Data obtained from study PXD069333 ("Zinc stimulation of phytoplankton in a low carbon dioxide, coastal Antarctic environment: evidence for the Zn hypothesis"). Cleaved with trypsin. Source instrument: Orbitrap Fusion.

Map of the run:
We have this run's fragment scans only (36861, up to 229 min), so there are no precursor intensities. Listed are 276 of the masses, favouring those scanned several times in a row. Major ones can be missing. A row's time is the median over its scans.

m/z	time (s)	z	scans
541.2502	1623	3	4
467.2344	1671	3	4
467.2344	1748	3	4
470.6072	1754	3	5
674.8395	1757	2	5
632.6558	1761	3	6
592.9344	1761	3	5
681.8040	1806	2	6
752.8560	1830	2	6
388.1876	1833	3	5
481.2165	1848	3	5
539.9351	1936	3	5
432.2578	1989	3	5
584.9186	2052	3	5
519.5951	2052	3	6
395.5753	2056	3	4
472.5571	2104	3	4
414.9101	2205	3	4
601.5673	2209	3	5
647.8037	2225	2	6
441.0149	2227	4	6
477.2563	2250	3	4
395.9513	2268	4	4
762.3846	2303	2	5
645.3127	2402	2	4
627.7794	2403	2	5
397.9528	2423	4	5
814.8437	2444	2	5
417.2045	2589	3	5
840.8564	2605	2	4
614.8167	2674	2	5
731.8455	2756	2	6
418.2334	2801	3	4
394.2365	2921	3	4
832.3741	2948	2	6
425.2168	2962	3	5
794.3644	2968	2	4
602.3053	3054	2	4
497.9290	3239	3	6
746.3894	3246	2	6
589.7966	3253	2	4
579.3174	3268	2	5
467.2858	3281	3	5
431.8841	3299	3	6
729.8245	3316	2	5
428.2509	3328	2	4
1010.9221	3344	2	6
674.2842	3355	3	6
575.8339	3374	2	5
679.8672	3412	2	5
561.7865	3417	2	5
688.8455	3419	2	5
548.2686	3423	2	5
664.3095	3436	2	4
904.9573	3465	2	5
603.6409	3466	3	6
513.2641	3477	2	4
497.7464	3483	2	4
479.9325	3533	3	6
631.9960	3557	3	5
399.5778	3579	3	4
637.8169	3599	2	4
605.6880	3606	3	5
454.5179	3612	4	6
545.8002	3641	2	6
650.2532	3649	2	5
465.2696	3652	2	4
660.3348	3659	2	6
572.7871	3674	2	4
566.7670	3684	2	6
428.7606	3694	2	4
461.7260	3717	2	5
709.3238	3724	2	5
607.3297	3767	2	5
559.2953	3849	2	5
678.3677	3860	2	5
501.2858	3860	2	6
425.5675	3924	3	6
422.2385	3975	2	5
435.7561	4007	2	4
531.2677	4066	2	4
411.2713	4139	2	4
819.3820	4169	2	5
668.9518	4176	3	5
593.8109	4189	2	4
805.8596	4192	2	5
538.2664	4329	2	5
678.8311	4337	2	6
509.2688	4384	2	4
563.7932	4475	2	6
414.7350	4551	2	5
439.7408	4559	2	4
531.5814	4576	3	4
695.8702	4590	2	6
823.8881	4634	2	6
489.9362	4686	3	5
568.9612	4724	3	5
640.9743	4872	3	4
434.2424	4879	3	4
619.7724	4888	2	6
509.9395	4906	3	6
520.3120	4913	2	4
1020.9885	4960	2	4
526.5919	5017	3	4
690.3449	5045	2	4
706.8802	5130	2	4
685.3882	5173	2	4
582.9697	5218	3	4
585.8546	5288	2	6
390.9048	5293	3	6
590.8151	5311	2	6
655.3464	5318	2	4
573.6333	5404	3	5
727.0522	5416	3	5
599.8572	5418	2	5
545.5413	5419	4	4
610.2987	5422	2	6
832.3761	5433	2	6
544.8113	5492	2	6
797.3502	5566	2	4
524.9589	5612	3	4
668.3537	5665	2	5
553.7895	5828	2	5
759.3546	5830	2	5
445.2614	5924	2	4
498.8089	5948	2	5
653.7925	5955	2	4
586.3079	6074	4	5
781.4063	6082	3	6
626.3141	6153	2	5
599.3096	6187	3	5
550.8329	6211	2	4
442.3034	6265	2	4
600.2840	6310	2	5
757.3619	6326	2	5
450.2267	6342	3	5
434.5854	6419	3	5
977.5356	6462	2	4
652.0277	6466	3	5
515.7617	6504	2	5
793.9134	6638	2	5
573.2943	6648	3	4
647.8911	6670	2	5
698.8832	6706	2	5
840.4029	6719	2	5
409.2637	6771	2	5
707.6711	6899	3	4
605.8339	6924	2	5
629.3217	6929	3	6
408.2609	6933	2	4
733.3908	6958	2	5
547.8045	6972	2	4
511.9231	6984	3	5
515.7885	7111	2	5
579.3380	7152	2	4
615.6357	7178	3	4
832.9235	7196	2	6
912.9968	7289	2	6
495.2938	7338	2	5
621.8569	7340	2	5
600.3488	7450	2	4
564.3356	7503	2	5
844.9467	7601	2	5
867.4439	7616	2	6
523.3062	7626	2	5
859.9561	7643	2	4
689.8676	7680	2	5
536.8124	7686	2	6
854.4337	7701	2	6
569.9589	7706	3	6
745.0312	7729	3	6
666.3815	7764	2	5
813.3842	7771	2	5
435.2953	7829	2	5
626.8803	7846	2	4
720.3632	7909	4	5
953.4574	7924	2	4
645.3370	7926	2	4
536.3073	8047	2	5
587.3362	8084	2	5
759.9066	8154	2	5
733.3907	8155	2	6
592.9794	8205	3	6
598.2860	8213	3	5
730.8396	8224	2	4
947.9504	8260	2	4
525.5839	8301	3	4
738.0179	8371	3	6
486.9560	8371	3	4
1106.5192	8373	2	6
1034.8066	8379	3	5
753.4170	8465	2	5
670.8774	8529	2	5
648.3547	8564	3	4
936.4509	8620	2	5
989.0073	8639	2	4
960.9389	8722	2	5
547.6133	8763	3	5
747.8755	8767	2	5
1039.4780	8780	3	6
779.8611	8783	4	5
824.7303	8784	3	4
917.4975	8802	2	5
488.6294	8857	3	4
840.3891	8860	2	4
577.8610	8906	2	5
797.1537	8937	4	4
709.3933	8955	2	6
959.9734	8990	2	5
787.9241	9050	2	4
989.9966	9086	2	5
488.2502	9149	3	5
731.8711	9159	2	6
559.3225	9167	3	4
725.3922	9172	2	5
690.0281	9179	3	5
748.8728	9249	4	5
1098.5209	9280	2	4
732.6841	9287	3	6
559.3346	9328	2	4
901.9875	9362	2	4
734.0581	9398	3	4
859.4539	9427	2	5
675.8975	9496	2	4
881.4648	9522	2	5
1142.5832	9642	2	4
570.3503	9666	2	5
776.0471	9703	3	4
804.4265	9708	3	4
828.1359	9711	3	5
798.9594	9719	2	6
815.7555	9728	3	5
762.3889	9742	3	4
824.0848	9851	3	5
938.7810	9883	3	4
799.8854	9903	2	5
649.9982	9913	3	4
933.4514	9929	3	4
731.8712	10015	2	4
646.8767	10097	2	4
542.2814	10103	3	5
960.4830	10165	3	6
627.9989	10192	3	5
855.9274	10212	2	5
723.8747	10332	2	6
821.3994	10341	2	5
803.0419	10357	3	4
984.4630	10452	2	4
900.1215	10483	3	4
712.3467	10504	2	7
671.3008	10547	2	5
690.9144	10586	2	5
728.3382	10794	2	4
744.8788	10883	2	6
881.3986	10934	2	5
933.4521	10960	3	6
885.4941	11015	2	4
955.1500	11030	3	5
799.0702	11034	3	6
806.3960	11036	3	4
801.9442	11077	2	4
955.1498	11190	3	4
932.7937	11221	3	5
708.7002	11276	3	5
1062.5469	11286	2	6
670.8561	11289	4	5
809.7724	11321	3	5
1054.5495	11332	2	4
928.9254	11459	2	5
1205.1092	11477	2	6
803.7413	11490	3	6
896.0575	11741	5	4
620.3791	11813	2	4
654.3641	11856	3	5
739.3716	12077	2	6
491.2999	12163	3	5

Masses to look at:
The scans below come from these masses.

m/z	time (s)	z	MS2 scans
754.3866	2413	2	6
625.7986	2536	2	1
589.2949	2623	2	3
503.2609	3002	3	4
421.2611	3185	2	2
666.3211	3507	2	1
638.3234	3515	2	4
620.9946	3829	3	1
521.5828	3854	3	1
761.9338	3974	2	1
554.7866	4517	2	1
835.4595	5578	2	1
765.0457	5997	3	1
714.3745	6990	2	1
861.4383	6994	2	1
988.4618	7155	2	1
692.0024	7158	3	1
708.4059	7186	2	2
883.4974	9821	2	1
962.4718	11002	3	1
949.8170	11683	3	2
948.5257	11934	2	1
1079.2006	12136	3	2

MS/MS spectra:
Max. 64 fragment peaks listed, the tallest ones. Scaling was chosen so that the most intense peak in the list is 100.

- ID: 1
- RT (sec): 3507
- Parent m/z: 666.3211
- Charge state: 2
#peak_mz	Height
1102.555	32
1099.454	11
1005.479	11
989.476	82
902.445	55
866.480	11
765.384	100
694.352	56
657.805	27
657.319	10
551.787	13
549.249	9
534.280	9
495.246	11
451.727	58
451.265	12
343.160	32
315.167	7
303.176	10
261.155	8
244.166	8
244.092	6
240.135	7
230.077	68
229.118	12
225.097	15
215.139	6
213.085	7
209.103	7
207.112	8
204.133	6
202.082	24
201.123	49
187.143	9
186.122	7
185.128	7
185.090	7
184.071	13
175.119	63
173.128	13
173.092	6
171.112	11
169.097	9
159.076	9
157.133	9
Leading candidate: NDLSHANEYIR
Confidence: confident, 99%
Could also be: n/a
What each peak is:
- 173.128: int LS-CO
- 175.119: y1
- 201.123: int LS
- 202.082: a2
- 209.103: int HA
- 225.097: int SH
- 229.118: int DL
- 230.077: b2
- 244.092: int NE
- 315.167: a3
- 343.160: b3
- 451.265: y3
- 451.727: y7++
- 495.246: y8++
- 551.787: y9++
- 657.319: precursor-H2O++
- 657.805: precursor-NH3++
- 694.352: y5
- 765.384: y6
- 902.445: y7
- 989.476: y8
- 1102.555: y9

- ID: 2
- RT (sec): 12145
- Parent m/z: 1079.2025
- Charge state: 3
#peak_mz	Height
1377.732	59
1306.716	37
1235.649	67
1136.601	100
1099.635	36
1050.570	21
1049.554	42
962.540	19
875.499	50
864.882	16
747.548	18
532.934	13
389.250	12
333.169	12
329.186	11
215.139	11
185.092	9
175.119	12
Leading candidate: M[Oxidation]KEGQNDIYYITGESIAAVSSSPFLETLR
Confidence: probable, 90%
Could also be: n/a
What each peak is:
- 175.119: y1
- 185.092: int SP
- 215.139: int IT
- 389.250: y3
- 864.882: b15-NH3++
- 875.499: y7
- 962.540: y8
- 1049.554: y9
- 1136.601: y10
- 1235.649: y11
- 1306.716: y12
- 1377.732: y13

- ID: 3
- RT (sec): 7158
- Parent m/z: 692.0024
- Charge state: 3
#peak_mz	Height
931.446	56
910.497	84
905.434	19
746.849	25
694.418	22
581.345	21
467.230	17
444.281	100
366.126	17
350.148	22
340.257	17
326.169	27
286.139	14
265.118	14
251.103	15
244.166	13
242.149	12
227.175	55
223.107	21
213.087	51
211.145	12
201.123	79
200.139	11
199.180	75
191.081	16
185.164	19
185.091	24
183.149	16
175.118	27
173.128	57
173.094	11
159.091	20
Leading candidate: DPLSYDGTDSISEIHPSIK
Confidence: probable, 90%
Could also be: n/a
What each peak is:
- 185.091: a2
- 213.087: b2
- 326.169: b3
- 366.126: int SYD
- 444.281: y4
- 581.345: y5
- 694.418: y6
- 910.497: y8
- 931.446: y17++

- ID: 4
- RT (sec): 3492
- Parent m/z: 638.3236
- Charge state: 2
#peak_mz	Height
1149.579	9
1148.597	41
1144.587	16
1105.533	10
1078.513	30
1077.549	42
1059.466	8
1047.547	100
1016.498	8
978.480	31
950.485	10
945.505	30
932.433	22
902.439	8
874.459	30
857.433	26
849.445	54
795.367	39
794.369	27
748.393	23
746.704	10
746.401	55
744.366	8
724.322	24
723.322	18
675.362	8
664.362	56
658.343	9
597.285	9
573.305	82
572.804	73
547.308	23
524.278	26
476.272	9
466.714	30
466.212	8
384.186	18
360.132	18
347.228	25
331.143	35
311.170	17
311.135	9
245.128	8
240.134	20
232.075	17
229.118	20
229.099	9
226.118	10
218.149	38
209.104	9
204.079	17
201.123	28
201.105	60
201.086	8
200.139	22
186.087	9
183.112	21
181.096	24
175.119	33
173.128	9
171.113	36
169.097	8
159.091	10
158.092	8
Leading candidate: GLC[Carbamidomethyl]AQAQAESLK
Confidence: confident, 99%
Could also be: n/a
What each peak is:
- 171.113: b2
- 331.143: b3
- 347.228: y3
- 476.272: y4
- 547.308: y5
- 658.343: y6-NH3
- 675.362: y6
- 746.401: y7
- 857.433: y8-NH3
- 874.459: y8
- 945.505: y9
- 1105.533: y10
Likely also present: KAVETSPFIER, charge 2, m/z 638.85; its peaks: y1 175.119, b2 200.139, y6 748.393, y7 849.445, y9 1077.549, y10 1148.597

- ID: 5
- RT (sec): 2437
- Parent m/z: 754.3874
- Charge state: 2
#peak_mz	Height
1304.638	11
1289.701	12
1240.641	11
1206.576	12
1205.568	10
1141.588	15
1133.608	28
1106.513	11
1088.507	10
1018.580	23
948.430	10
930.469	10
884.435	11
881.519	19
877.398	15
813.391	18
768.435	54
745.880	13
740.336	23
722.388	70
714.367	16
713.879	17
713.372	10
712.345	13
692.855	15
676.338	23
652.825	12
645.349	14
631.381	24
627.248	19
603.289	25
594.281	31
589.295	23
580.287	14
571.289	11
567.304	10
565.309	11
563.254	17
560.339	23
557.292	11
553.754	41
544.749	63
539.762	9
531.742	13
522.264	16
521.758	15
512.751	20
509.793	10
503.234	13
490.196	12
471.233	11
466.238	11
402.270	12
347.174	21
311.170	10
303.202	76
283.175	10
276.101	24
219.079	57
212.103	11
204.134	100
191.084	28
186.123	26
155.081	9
Leading candidate: M[Oxidation]AGVDHIHAGTVVGK
Confidence: probable, 90%
Could also be: n/a
What each peak is:
- 155.081: b2-CH4SO
- 186.123: y2-H2O
- 191.084: a2
- 204.134: y2
- 212.103: b3-CH4SO
- 219.079: b2
- 276.101: b3
- 303.202: y3
- 311.170: b4-CH4SO
- 402.270: y4
- 490.196: b5
- 503.234: b10++
- 509.793: y10++
- 544.749: b11-H2O++
- 553.754: b11++
- 560.339: y6
- 563.254: b6-CH4SO
- 567.304: y11++
- 594.281: b12-H2O++
- 603.289: b12++
- 627.248: b6
- 631.381: y7
- 645.349: y13++
- 652.825: b13++
- 676.338: b7-CH4SO
- 712.345: a7
- 722.388: precursor-CH4SO++
- 740.336: b7
- 745.880: precursor-NH3++
- 768.435: y8
- 877.398: b8
- 881.519: y9
- 884.435: b9-CH4SO
- 948.430: b9
- 1018.580: y10
- 1106.513: b11
- 1133.608: y11
- 1205.568: b12
- 1206.576: b12 13C
- 1240.641: b13-CH4SO
- 1289.701: y13
- 1304.638: b13

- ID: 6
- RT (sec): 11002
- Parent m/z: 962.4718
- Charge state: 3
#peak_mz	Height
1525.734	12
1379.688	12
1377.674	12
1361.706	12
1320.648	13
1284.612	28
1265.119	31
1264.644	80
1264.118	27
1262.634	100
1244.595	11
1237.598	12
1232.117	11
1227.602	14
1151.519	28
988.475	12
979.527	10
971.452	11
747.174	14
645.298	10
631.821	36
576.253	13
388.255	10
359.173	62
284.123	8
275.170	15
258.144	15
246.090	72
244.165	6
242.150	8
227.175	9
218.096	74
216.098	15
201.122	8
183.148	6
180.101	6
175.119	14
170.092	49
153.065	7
Leading candidate: NMISGAAQADVALLM[Oxidation]VPADGNFTTAIQK, carrying a sodium ion in place of a proton (+21.982 Da) at an undetermined site
Confidence: possible, 40%
Could also be: n/a
What each peak is:
- 201.122: int IS
- 216.098: int SGA
- 218.096: a2
- 227.175: int LL
- 242.150: int IQ
- 246.090: b2
- 258.144: y2-NH3
- 275.170: y2
- 284.123: int PAD
- 359.173: b3
- 388.255: y3
- 631.821: y12++
- 645.298: b7
- 979.527: y9
- 1151.519: b12
- 1232.117: y25-CH4SO++
- 1262.634: y12
- 1264.118: y25++
- 1320.648: y26++
- 1361.706: y13
- 1377.674: b14

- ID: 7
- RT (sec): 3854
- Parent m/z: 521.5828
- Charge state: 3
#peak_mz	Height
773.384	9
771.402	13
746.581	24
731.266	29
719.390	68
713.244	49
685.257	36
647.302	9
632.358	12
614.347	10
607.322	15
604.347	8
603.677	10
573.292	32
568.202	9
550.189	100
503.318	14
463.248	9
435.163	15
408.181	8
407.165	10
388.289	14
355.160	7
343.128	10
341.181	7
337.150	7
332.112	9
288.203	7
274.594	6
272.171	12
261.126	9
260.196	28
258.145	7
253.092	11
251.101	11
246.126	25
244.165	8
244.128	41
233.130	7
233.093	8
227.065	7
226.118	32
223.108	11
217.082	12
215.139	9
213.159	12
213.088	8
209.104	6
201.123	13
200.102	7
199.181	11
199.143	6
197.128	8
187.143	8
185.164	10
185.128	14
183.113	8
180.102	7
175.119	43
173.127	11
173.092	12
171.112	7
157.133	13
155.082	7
Leading candidate: EDAHDYLSEDKLK
Confidence: confident, 99%
Could also be: n/a
What each peak is:
- 217.082: a2
- 227.065: b2-H2O
- 260.196: y2
- 388.289: y3
- 435.163: b4-H2O
- 503.318: y4
- 550.189: b5-H2O
- 568.202: b5
- 614.347: y5-H2O
- 632.358: y5
- 713.244: b6-H2O
- 719.390: y6
- 731.266: b6

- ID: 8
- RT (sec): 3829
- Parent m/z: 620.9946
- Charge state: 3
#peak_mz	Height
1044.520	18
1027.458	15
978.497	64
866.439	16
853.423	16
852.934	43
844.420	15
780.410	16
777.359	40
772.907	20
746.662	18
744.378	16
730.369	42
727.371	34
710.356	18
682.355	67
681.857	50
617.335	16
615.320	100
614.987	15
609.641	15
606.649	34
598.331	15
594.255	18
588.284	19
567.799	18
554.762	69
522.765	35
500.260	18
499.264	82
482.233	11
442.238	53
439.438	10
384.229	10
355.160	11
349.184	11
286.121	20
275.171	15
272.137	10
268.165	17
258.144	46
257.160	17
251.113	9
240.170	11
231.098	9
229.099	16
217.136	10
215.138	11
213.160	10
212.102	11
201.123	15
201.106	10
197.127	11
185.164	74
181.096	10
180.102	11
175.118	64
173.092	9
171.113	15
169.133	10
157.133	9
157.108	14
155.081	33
Leading candidate: RNLDVERPTYTNLNR
Confidence: confident, 99%
Could also be: n/a
What each peak is:
- 157.108: y1-H2O
- 175.118: y1
- 272.137: y2-NH3
- 384.229: b3
- 442.238: b7++
- 482.233: b4-NH3
- 499.264: b4
- 567.799: y9++
- 598.331: b5
- 614.987: precursor-H2O+++
- 615.320: precursor-NH3+++
- 617.335: y5
- 681.857: y11++
- 682.355: y11++ 13C
- 710.356: b6-NH3
- 727.371: b6
- 730.369: b12++
- 780.410: y6
- 844.420: y14-NH3++
- 852.934: y14++
- 866.439: b7-NH3
- 978.497: y8

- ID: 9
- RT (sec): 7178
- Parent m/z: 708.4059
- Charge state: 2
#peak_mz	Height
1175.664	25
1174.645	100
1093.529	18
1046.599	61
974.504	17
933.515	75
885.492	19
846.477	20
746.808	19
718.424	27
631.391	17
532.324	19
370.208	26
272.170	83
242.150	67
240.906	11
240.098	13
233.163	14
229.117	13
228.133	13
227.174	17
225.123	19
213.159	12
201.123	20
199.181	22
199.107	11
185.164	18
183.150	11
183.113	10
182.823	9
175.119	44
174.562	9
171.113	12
Leading candidate: no peptide assigned

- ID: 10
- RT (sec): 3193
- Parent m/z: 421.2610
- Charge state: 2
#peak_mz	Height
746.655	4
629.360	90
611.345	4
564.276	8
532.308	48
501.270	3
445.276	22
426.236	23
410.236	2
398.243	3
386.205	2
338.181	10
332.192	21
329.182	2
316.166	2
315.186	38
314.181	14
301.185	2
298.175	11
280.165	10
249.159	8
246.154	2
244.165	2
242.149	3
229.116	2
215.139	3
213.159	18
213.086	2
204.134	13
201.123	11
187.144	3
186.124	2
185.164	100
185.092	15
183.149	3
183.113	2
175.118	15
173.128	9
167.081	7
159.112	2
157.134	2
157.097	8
Leading candidate: VIPSLQGK
Confidence: probable, 90%
Could also be: n/a
What each peak is:
- 157.097: int PS-CO
- 167.081: int PS-H2O
- 173.128: int SL-CO
- 183.113: int SL-H2O
- 185.092: int PS
- 185.164: a2
- 186.124: y2-H2O
- 201.123: int SL
- 204.134: y2
- 213.159: b2
- 242.149: int LQ
- 280.165: int IPS-H2O
- 298.175: int IPS
- 314.181: y3-H2O
- 315.186: y6++
- 329.182: int SLQ
- 332.192: y3
- 386.205: int SLQG
- 426.236: int PSLQ
- 445.276: y4
- 532.308: y5
- 611.345: y6-H2O
- 629.360: y6

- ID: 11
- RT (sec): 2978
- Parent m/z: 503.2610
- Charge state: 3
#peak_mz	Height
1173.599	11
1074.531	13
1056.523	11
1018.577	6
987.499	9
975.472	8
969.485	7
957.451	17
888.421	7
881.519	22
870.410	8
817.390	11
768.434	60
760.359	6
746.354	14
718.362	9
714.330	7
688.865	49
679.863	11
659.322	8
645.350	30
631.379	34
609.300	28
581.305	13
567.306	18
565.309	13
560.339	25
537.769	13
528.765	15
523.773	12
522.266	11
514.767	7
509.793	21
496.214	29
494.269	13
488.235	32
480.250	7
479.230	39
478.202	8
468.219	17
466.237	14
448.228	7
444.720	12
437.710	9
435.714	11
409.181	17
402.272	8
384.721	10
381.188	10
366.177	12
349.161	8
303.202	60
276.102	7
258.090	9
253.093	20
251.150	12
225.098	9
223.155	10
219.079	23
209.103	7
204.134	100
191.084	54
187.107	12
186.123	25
Leading candidate: MSGVDHIHAGTVVGK
Confidence: probable, 90%
Could also be: M[Oxidation]AGVDHIHAGTVVGK - unlikely, 5%
What each peak is for the first candidate:
- 186.123: y2-H2O
- 187.107: y2-NH3
- 191.084: a2
- 204.134: y2
- 209.103: int HA
- 219.079: b2
- 223.155: int HI-CO
- 225.098: int DH-CO
- 251.150: int HI
- 253.093: int DH
- 258.090: b3-H2O
- 276.102: b3
- 303.202: y3
- 366.177: int DHI
- 384.721: y8++
- 402.272: y4
- 409.181: int GVDH
- 509.793: y10++
- 560.339: y6
- 567.306: y11++
- 631.379: y7
- 645.350: y13++
- 679.863: y14-H2O++
- 688.865: y14++
- 768.434: y8
- 881.519: y9
- 1018.577: y10

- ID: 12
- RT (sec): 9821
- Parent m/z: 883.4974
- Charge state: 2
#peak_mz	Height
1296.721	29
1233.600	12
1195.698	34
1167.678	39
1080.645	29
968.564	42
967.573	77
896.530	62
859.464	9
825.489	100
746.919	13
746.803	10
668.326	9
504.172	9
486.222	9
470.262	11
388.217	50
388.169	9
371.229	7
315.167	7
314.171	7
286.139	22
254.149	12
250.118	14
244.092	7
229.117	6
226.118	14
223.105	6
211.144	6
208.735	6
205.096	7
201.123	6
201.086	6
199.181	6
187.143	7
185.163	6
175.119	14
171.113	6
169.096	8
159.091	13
Leading candidate: GIDLAESLAAPAAAAAVVR
Confidence: confident, 99%
Could also be: n/a
What each peak is:
- 169.096: int AP
- 171.113: b2
- 175.119: y1
- 201.086: int AE
- 201.123: int SL
- 229.117: int ID
- 286.139: b3
- 314.171: int LAE
- 470.262: b5
- 668.326: b7-H2O
- 825.489: y9
- 896.530: y10
- 967.573: y11
- 1080.645: y12
- 1167.678: y13
- 1296.721: y14

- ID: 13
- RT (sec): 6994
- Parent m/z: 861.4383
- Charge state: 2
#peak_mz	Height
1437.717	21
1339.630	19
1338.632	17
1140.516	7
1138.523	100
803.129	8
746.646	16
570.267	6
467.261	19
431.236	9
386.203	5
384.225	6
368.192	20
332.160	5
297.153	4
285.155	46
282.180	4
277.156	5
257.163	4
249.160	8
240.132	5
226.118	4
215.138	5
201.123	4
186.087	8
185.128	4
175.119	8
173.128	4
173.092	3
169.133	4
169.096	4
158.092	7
Leading candidate: NAVVTVPAYFND[Methyl]NQR
Confidence: unlikely, 35%
Could also be: n/a
What each peak is:
- 158.092: a2
- 169.096: int PA
- 173.128: int VT-CO
- 175.119: y1
- 186.087: b2
- 201.123: int VT
- 257.163: a3
- 285.155: b3
- 332.160: int PAY
- 384.225: b4
- 467.261: b5-H2O
- 1138.523: y9
- 1338.632: y11
- 1339.630: y11 13C
- 1437.717: y12

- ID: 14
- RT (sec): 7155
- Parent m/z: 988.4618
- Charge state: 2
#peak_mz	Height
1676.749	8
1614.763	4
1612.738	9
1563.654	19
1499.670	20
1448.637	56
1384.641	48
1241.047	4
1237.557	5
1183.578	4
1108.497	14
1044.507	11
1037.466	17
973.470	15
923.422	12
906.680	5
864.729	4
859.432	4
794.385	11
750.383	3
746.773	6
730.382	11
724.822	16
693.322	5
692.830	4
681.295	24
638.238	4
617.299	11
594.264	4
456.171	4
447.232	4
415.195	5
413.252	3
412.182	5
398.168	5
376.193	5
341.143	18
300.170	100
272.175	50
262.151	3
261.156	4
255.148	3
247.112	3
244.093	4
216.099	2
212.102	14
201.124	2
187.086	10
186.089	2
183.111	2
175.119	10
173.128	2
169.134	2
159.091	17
Leading candidate: IWLDPNEANEISM[Oxidation]ANSR
Confidence: likely, 75%
Could also be: n/a
What each peak is:
- 159.091: immonium W
- 173.128: int IS-CO
- 175.119: y1
- 183.111: int IS-H2O
- 201.124: int IS
- 212.102: int PN
- 216.099: int NE-CO
- 244.093: int NE
- 262.151: y2
- 272.175: a2
- 300.170: b2
- 341.143: int PNE
- 376.193: y3
- 412.182: int PNEA
- 413.252: b3
- 415.195: int WLD
- 447.232: y4
- 456.171: int DPNE
- 594.264: y5
- 617.299: y6-CH4SO
- 681.295: y6
- 724.822: y13++
- 730.382: y7-CH4SO
- 794.385: y7
- 923.422: y8
- 973.470: y9-CH4SO
- 1037.466: y9
- 1044.507: y10-CH4SO
- 1108.497: y10
- 1237.557: y11
- 1384.641: y13-CH4SO
- 1448.637: y13
- 1499.670: y14-CH4SO
- 1563.654: y14
- 1676.749: y15

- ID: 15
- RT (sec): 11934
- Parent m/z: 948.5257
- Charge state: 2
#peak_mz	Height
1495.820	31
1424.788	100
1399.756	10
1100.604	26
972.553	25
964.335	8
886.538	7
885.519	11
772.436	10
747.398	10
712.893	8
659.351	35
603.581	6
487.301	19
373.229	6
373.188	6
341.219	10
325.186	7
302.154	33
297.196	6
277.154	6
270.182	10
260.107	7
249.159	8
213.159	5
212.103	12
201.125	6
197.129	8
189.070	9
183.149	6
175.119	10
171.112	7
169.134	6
Leading candidate: MGLVAPNLQSLIGDAVAAR
Confidence: confident, 99%
Could also be: n/a
What each peak is:
- 171.112: int GL
- 175.119: y1
- 189.070: b2
- 201.125: int SL
- 212.103: int PN
- 213.159: int LV
- 270.182: int GLV
- 302.154: b3
- 325.186: int PNL
- 341.219: int GLVA
- 487.301: y5
- 659.351: y7
- 712.893: y14++
- 772.436: y8
- 885.519: y9
- 972.553: y10
- 1100.604: y11
- 1424.788: y14
- 1495.820: y15

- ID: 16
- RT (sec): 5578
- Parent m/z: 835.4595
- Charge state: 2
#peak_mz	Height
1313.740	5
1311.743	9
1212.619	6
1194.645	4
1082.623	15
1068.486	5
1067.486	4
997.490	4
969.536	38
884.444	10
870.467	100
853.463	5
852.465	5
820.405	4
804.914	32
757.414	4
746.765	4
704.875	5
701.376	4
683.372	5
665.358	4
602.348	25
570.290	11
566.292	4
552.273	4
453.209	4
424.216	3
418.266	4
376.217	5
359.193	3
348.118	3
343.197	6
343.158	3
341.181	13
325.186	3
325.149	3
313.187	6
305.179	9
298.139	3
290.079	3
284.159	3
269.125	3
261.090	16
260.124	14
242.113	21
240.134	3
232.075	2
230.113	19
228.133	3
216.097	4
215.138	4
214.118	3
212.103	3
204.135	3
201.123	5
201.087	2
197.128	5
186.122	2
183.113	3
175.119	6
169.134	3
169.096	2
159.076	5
Leading candidate: TGTVTQIVPGNPSLGTK
Confidence: confident, 98%
Could also be: n/a
What each peak is:
- 159.076: b2
- 169.134: int VP-CO
- 183.113: int TV-H2O
- 197.128: int VP
- 201.123: int TV
- 212.103: int NP
- 230.113: int TQ
- 242.113: b3-H2O
- 260.124: b3
- 269.125: int PGN
- 305.179: y3
- 325.186: int TQI-H2O
- 341.181: b4-H2O
- 343.197: int TQI
- 359.193: b4
- 418.266: y4
- 453.209: int PGNPS
- 566.292: int PGNPSL
- 570.290: b6-H2O
- 602.348: y6
- 683.372: b7-H2O
- 701.376: b7
- 852.465: y9-H2O
- 853.463: y9-H2O 13C
- 870.467: y9
- 969.536: y10
- 1082.623: y11
- 1311.743: y13

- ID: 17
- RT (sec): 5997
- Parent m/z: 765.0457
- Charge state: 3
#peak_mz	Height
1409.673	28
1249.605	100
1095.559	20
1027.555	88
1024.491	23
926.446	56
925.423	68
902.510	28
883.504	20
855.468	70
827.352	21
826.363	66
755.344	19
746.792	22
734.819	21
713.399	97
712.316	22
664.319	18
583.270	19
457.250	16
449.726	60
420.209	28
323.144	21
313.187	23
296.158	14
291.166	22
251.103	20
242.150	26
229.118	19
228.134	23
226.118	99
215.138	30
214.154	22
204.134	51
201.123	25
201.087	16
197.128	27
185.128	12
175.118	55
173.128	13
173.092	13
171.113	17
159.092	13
Leading candidate: QLATQLNM[Oxidation]QPQVVNEYESGK
Confidence: confident, 99%
Could also be: n/a
What each peak is:
- 204.134: y2
- 214.154: a2
- 242.150: b2
- 291.166: y3
- 296.158: b3-NH3
- 313.187: b3
- 420.209: y4
- 583.270: y5
- 712.316: y6
- 826.363: y7
- 925.423: y8
- 1024.491: y9
- 1249.605: y11

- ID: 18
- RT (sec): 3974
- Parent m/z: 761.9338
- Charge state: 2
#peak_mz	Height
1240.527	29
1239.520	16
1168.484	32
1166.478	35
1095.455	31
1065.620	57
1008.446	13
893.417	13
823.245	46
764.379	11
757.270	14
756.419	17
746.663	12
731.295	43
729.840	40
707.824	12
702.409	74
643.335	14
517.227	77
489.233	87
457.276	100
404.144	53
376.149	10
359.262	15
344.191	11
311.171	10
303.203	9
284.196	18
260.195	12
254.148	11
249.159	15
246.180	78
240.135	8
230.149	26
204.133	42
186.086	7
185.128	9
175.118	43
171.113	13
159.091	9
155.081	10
Leading candidate: TKNNPVLIGEPGVGK
Confidence: probable, 85%
Could also be: n/a
What each peak is:
- 204.133: y2
- 230.149: b2
- 254.148: int PGV
- 284.196: int LIG
- 303.203: y3
- 311.171: int NPV
- 344.191: b3
- 457.276: y5
- 643.335: y7
- 702.409: y14-H2O++
- 756.419: y8
- 1065.620: y11

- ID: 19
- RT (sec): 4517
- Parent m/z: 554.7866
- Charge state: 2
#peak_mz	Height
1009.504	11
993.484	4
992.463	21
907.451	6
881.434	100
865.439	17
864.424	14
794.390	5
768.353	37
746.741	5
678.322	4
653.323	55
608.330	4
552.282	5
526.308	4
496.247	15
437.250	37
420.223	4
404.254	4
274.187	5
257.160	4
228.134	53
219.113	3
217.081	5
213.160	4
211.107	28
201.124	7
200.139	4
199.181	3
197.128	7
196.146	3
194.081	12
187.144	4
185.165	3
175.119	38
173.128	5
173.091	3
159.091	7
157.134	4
Leading candidate: VQLDTDYVR
Confidence: confident, 99%
Could also be: n/a
What each peak is:
- 175.119: y1
- 200.139: a2
- 211.107: b2-NH3
- 217.081: int DT
- 228.134: b2
- 257.160: y2-NH3
- 274.187: y2
- 420.223: y3-NH3
- 437.250: y3
- 496.247: y8-H2O++
- 552.282: y4
- 653.323: y5
- 768.353: y6
- 881.434: y7
- 992.463: y8-NH3
- 1009.504: y8

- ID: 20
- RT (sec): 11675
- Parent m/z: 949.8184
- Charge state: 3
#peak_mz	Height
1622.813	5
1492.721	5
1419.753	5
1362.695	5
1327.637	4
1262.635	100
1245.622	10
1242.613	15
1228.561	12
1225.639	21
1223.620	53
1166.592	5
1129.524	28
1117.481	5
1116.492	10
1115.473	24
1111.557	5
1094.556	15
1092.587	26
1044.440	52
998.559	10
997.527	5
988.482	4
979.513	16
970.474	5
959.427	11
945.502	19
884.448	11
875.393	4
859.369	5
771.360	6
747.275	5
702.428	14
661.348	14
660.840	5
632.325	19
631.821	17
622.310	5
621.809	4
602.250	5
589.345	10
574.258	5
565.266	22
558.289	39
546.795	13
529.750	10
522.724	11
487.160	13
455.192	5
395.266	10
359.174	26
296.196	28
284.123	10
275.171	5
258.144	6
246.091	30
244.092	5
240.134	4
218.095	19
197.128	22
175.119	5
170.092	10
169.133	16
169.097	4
Leading candidate: NMISGAAQADVALLMVPADGNFTTAIQK
Confidence: probable, 90%
Could also be: n/a
What each peak is:
- 218.095: a2
- 244.092: int ADG
- 246.091: b2
- 258.144: y2-NH3
- 275.171: y2
- 284.123: int PAD
- 359.174: b3
- 574.258: b6
- 631.821: y12++
- 632.325: y12++ 13C
- 959.427: b10
- 979.513: y9
- 1094.556: y10
- 1129.524: b12
- 1242.613: b13
- 1245.622: y12-NH3
- 1262.635: y12
- 1492.721: y14

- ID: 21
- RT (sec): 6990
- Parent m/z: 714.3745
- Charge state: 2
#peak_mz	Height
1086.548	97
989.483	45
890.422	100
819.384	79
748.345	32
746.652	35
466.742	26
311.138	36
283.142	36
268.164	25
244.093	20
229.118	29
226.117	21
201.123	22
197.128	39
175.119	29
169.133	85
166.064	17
Leading candidate: IDIPVAASEDELR
Confidence: confident, 99%
Could also be: n/a
What each peak is:
- 169.133: int PV-CO
- 175.119: y1
- 197.128: int PV
- 201.123: a2
- 229.118: b2
- 268.164: int PVA
- 748.345: y6
- 819.384: y7
- 890.422: y8
- 989.483: y9
- 1086.548: y10

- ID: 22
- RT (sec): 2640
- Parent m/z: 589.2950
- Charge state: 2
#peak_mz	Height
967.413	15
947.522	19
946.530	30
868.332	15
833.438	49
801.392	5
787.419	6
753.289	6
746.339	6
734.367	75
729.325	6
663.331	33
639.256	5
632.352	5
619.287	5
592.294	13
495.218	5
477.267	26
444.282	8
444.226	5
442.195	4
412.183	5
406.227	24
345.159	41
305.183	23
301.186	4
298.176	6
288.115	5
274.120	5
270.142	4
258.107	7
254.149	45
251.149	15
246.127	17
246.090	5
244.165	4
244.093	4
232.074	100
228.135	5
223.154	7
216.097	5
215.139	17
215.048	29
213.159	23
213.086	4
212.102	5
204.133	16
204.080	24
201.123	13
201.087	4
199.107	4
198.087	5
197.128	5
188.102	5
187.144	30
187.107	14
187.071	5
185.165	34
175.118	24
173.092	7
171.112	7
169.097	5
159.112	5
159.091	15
Leading candidate: AC[Carbamidomethyl]LVAADATTGK
Confidence: probable, 90%
Could also be: n/a
What each peak is:
- 171.112: int VA
- 173.092: int AT
- 185.165: int LV-CO
- 187.071: int AD
- 187.107: y2-NH3
- 204.080: a2
- 204.133: y2
- 213.159: int LV
- 232.074: b2
- 246.127: int C[Carbamidomethyl]L-CO
- 258.107: int AAD
- 274.120: int C[Carbamidomethyl]L
- 305.183: y3
- 345.159: b3
- 406.227: y4
- 444.226: b4
- 477.267: y5
- 592.294: y6
- 663.331: y7
- 734.367: y8
- 833.438: y9
- 946.530: y10

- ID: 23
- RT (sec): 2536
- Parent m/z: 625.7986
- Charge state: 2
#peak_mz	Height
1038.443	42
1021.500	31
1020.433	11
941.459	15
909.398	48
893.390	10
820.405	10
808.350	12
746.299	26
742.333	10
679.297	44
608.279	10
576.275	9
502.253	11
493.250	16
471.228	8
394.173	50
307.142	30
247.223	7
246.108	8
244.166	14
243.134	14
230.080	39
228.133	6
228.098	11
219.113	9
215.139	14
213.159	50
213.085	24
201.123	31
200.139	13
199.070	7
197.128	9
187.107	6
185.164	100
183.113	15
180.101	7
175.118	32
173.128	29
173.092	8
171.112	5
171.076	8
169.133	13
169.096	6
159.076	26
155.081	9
Leading candidate: VLETEADVSC[Carbamidomethyl]K
Confidence: confident, 99%
Could also be: n/a
What each peak is:
- 169.096: int VS-H2O
- 185.164: a2
- 187.107: int VS
- 213.159: b2
- 215.139: int LE-CO
- 243.134: int LE
- 307.142: y2
- 394.173: y3
- 493.250: y4
- 576.275: y10++
- 608.279: y5
- 679.297: y6
- 808.350: y7
- 909.398: y8
- 1020.433: y9-H2O
- 1038.443: y9

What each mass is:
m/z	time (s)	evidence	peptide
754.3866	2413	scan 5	M[Oxidation]AGVDHIHAGTVVGK
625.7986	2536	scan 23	VLETEADVSC[Carbamidomethyl]K
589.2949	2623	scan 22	AC[Carbamidomethyl]LVAADATTGK
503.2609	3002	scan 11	MSGVDHIHAGTVVGK
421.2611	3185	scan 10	VIPSLQGK
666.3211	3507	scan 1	NDLSHANEYIR
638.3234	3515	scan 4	GLC[Carbamidomethyl]AQAQAESLK
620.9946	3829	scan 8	RNLDVERPTYTNLNR
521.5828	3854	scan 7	EDAHDYLSEDKLK
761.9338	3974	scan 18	TKNNPVLIGEPGVGK
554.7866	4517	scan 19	VQLDTDYVR
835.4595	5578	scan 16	TGTVTQIVPGNPSLGTK
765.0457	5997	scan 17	QLATQLNM[Oxidation]QPQVVNEYESGK
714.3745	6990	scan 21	IDIPVAASEDELR
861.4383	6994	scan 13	NAVVTVPAYFND[Methyl]NQR (only a guess)
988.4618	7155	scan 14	IWLDPNEANEISM[Oxidation]ANSR (uncertain)
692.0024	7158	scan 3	DPLSYDGTDSISEIHPSIK
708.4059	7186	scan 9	unassigned
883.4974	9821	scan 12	GIDLAESLAAPAAAAAVVR
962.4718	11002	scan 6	NMISGAAQADVALLM[Oxidation]VPADGNFTTAIQK and a sodium ion in place of a proton (+21.982 Da), position not fixed by the fragments (only a guess)
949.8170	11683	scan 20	NMISGAAQADVALLMVPADGNFTTAIQK
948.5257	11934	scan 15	MGLVAPNLQSLIGDAVAAR
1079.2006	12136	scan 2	M[Oxidation]KEGQNDIYYITGESIAAVSSSPFLETLR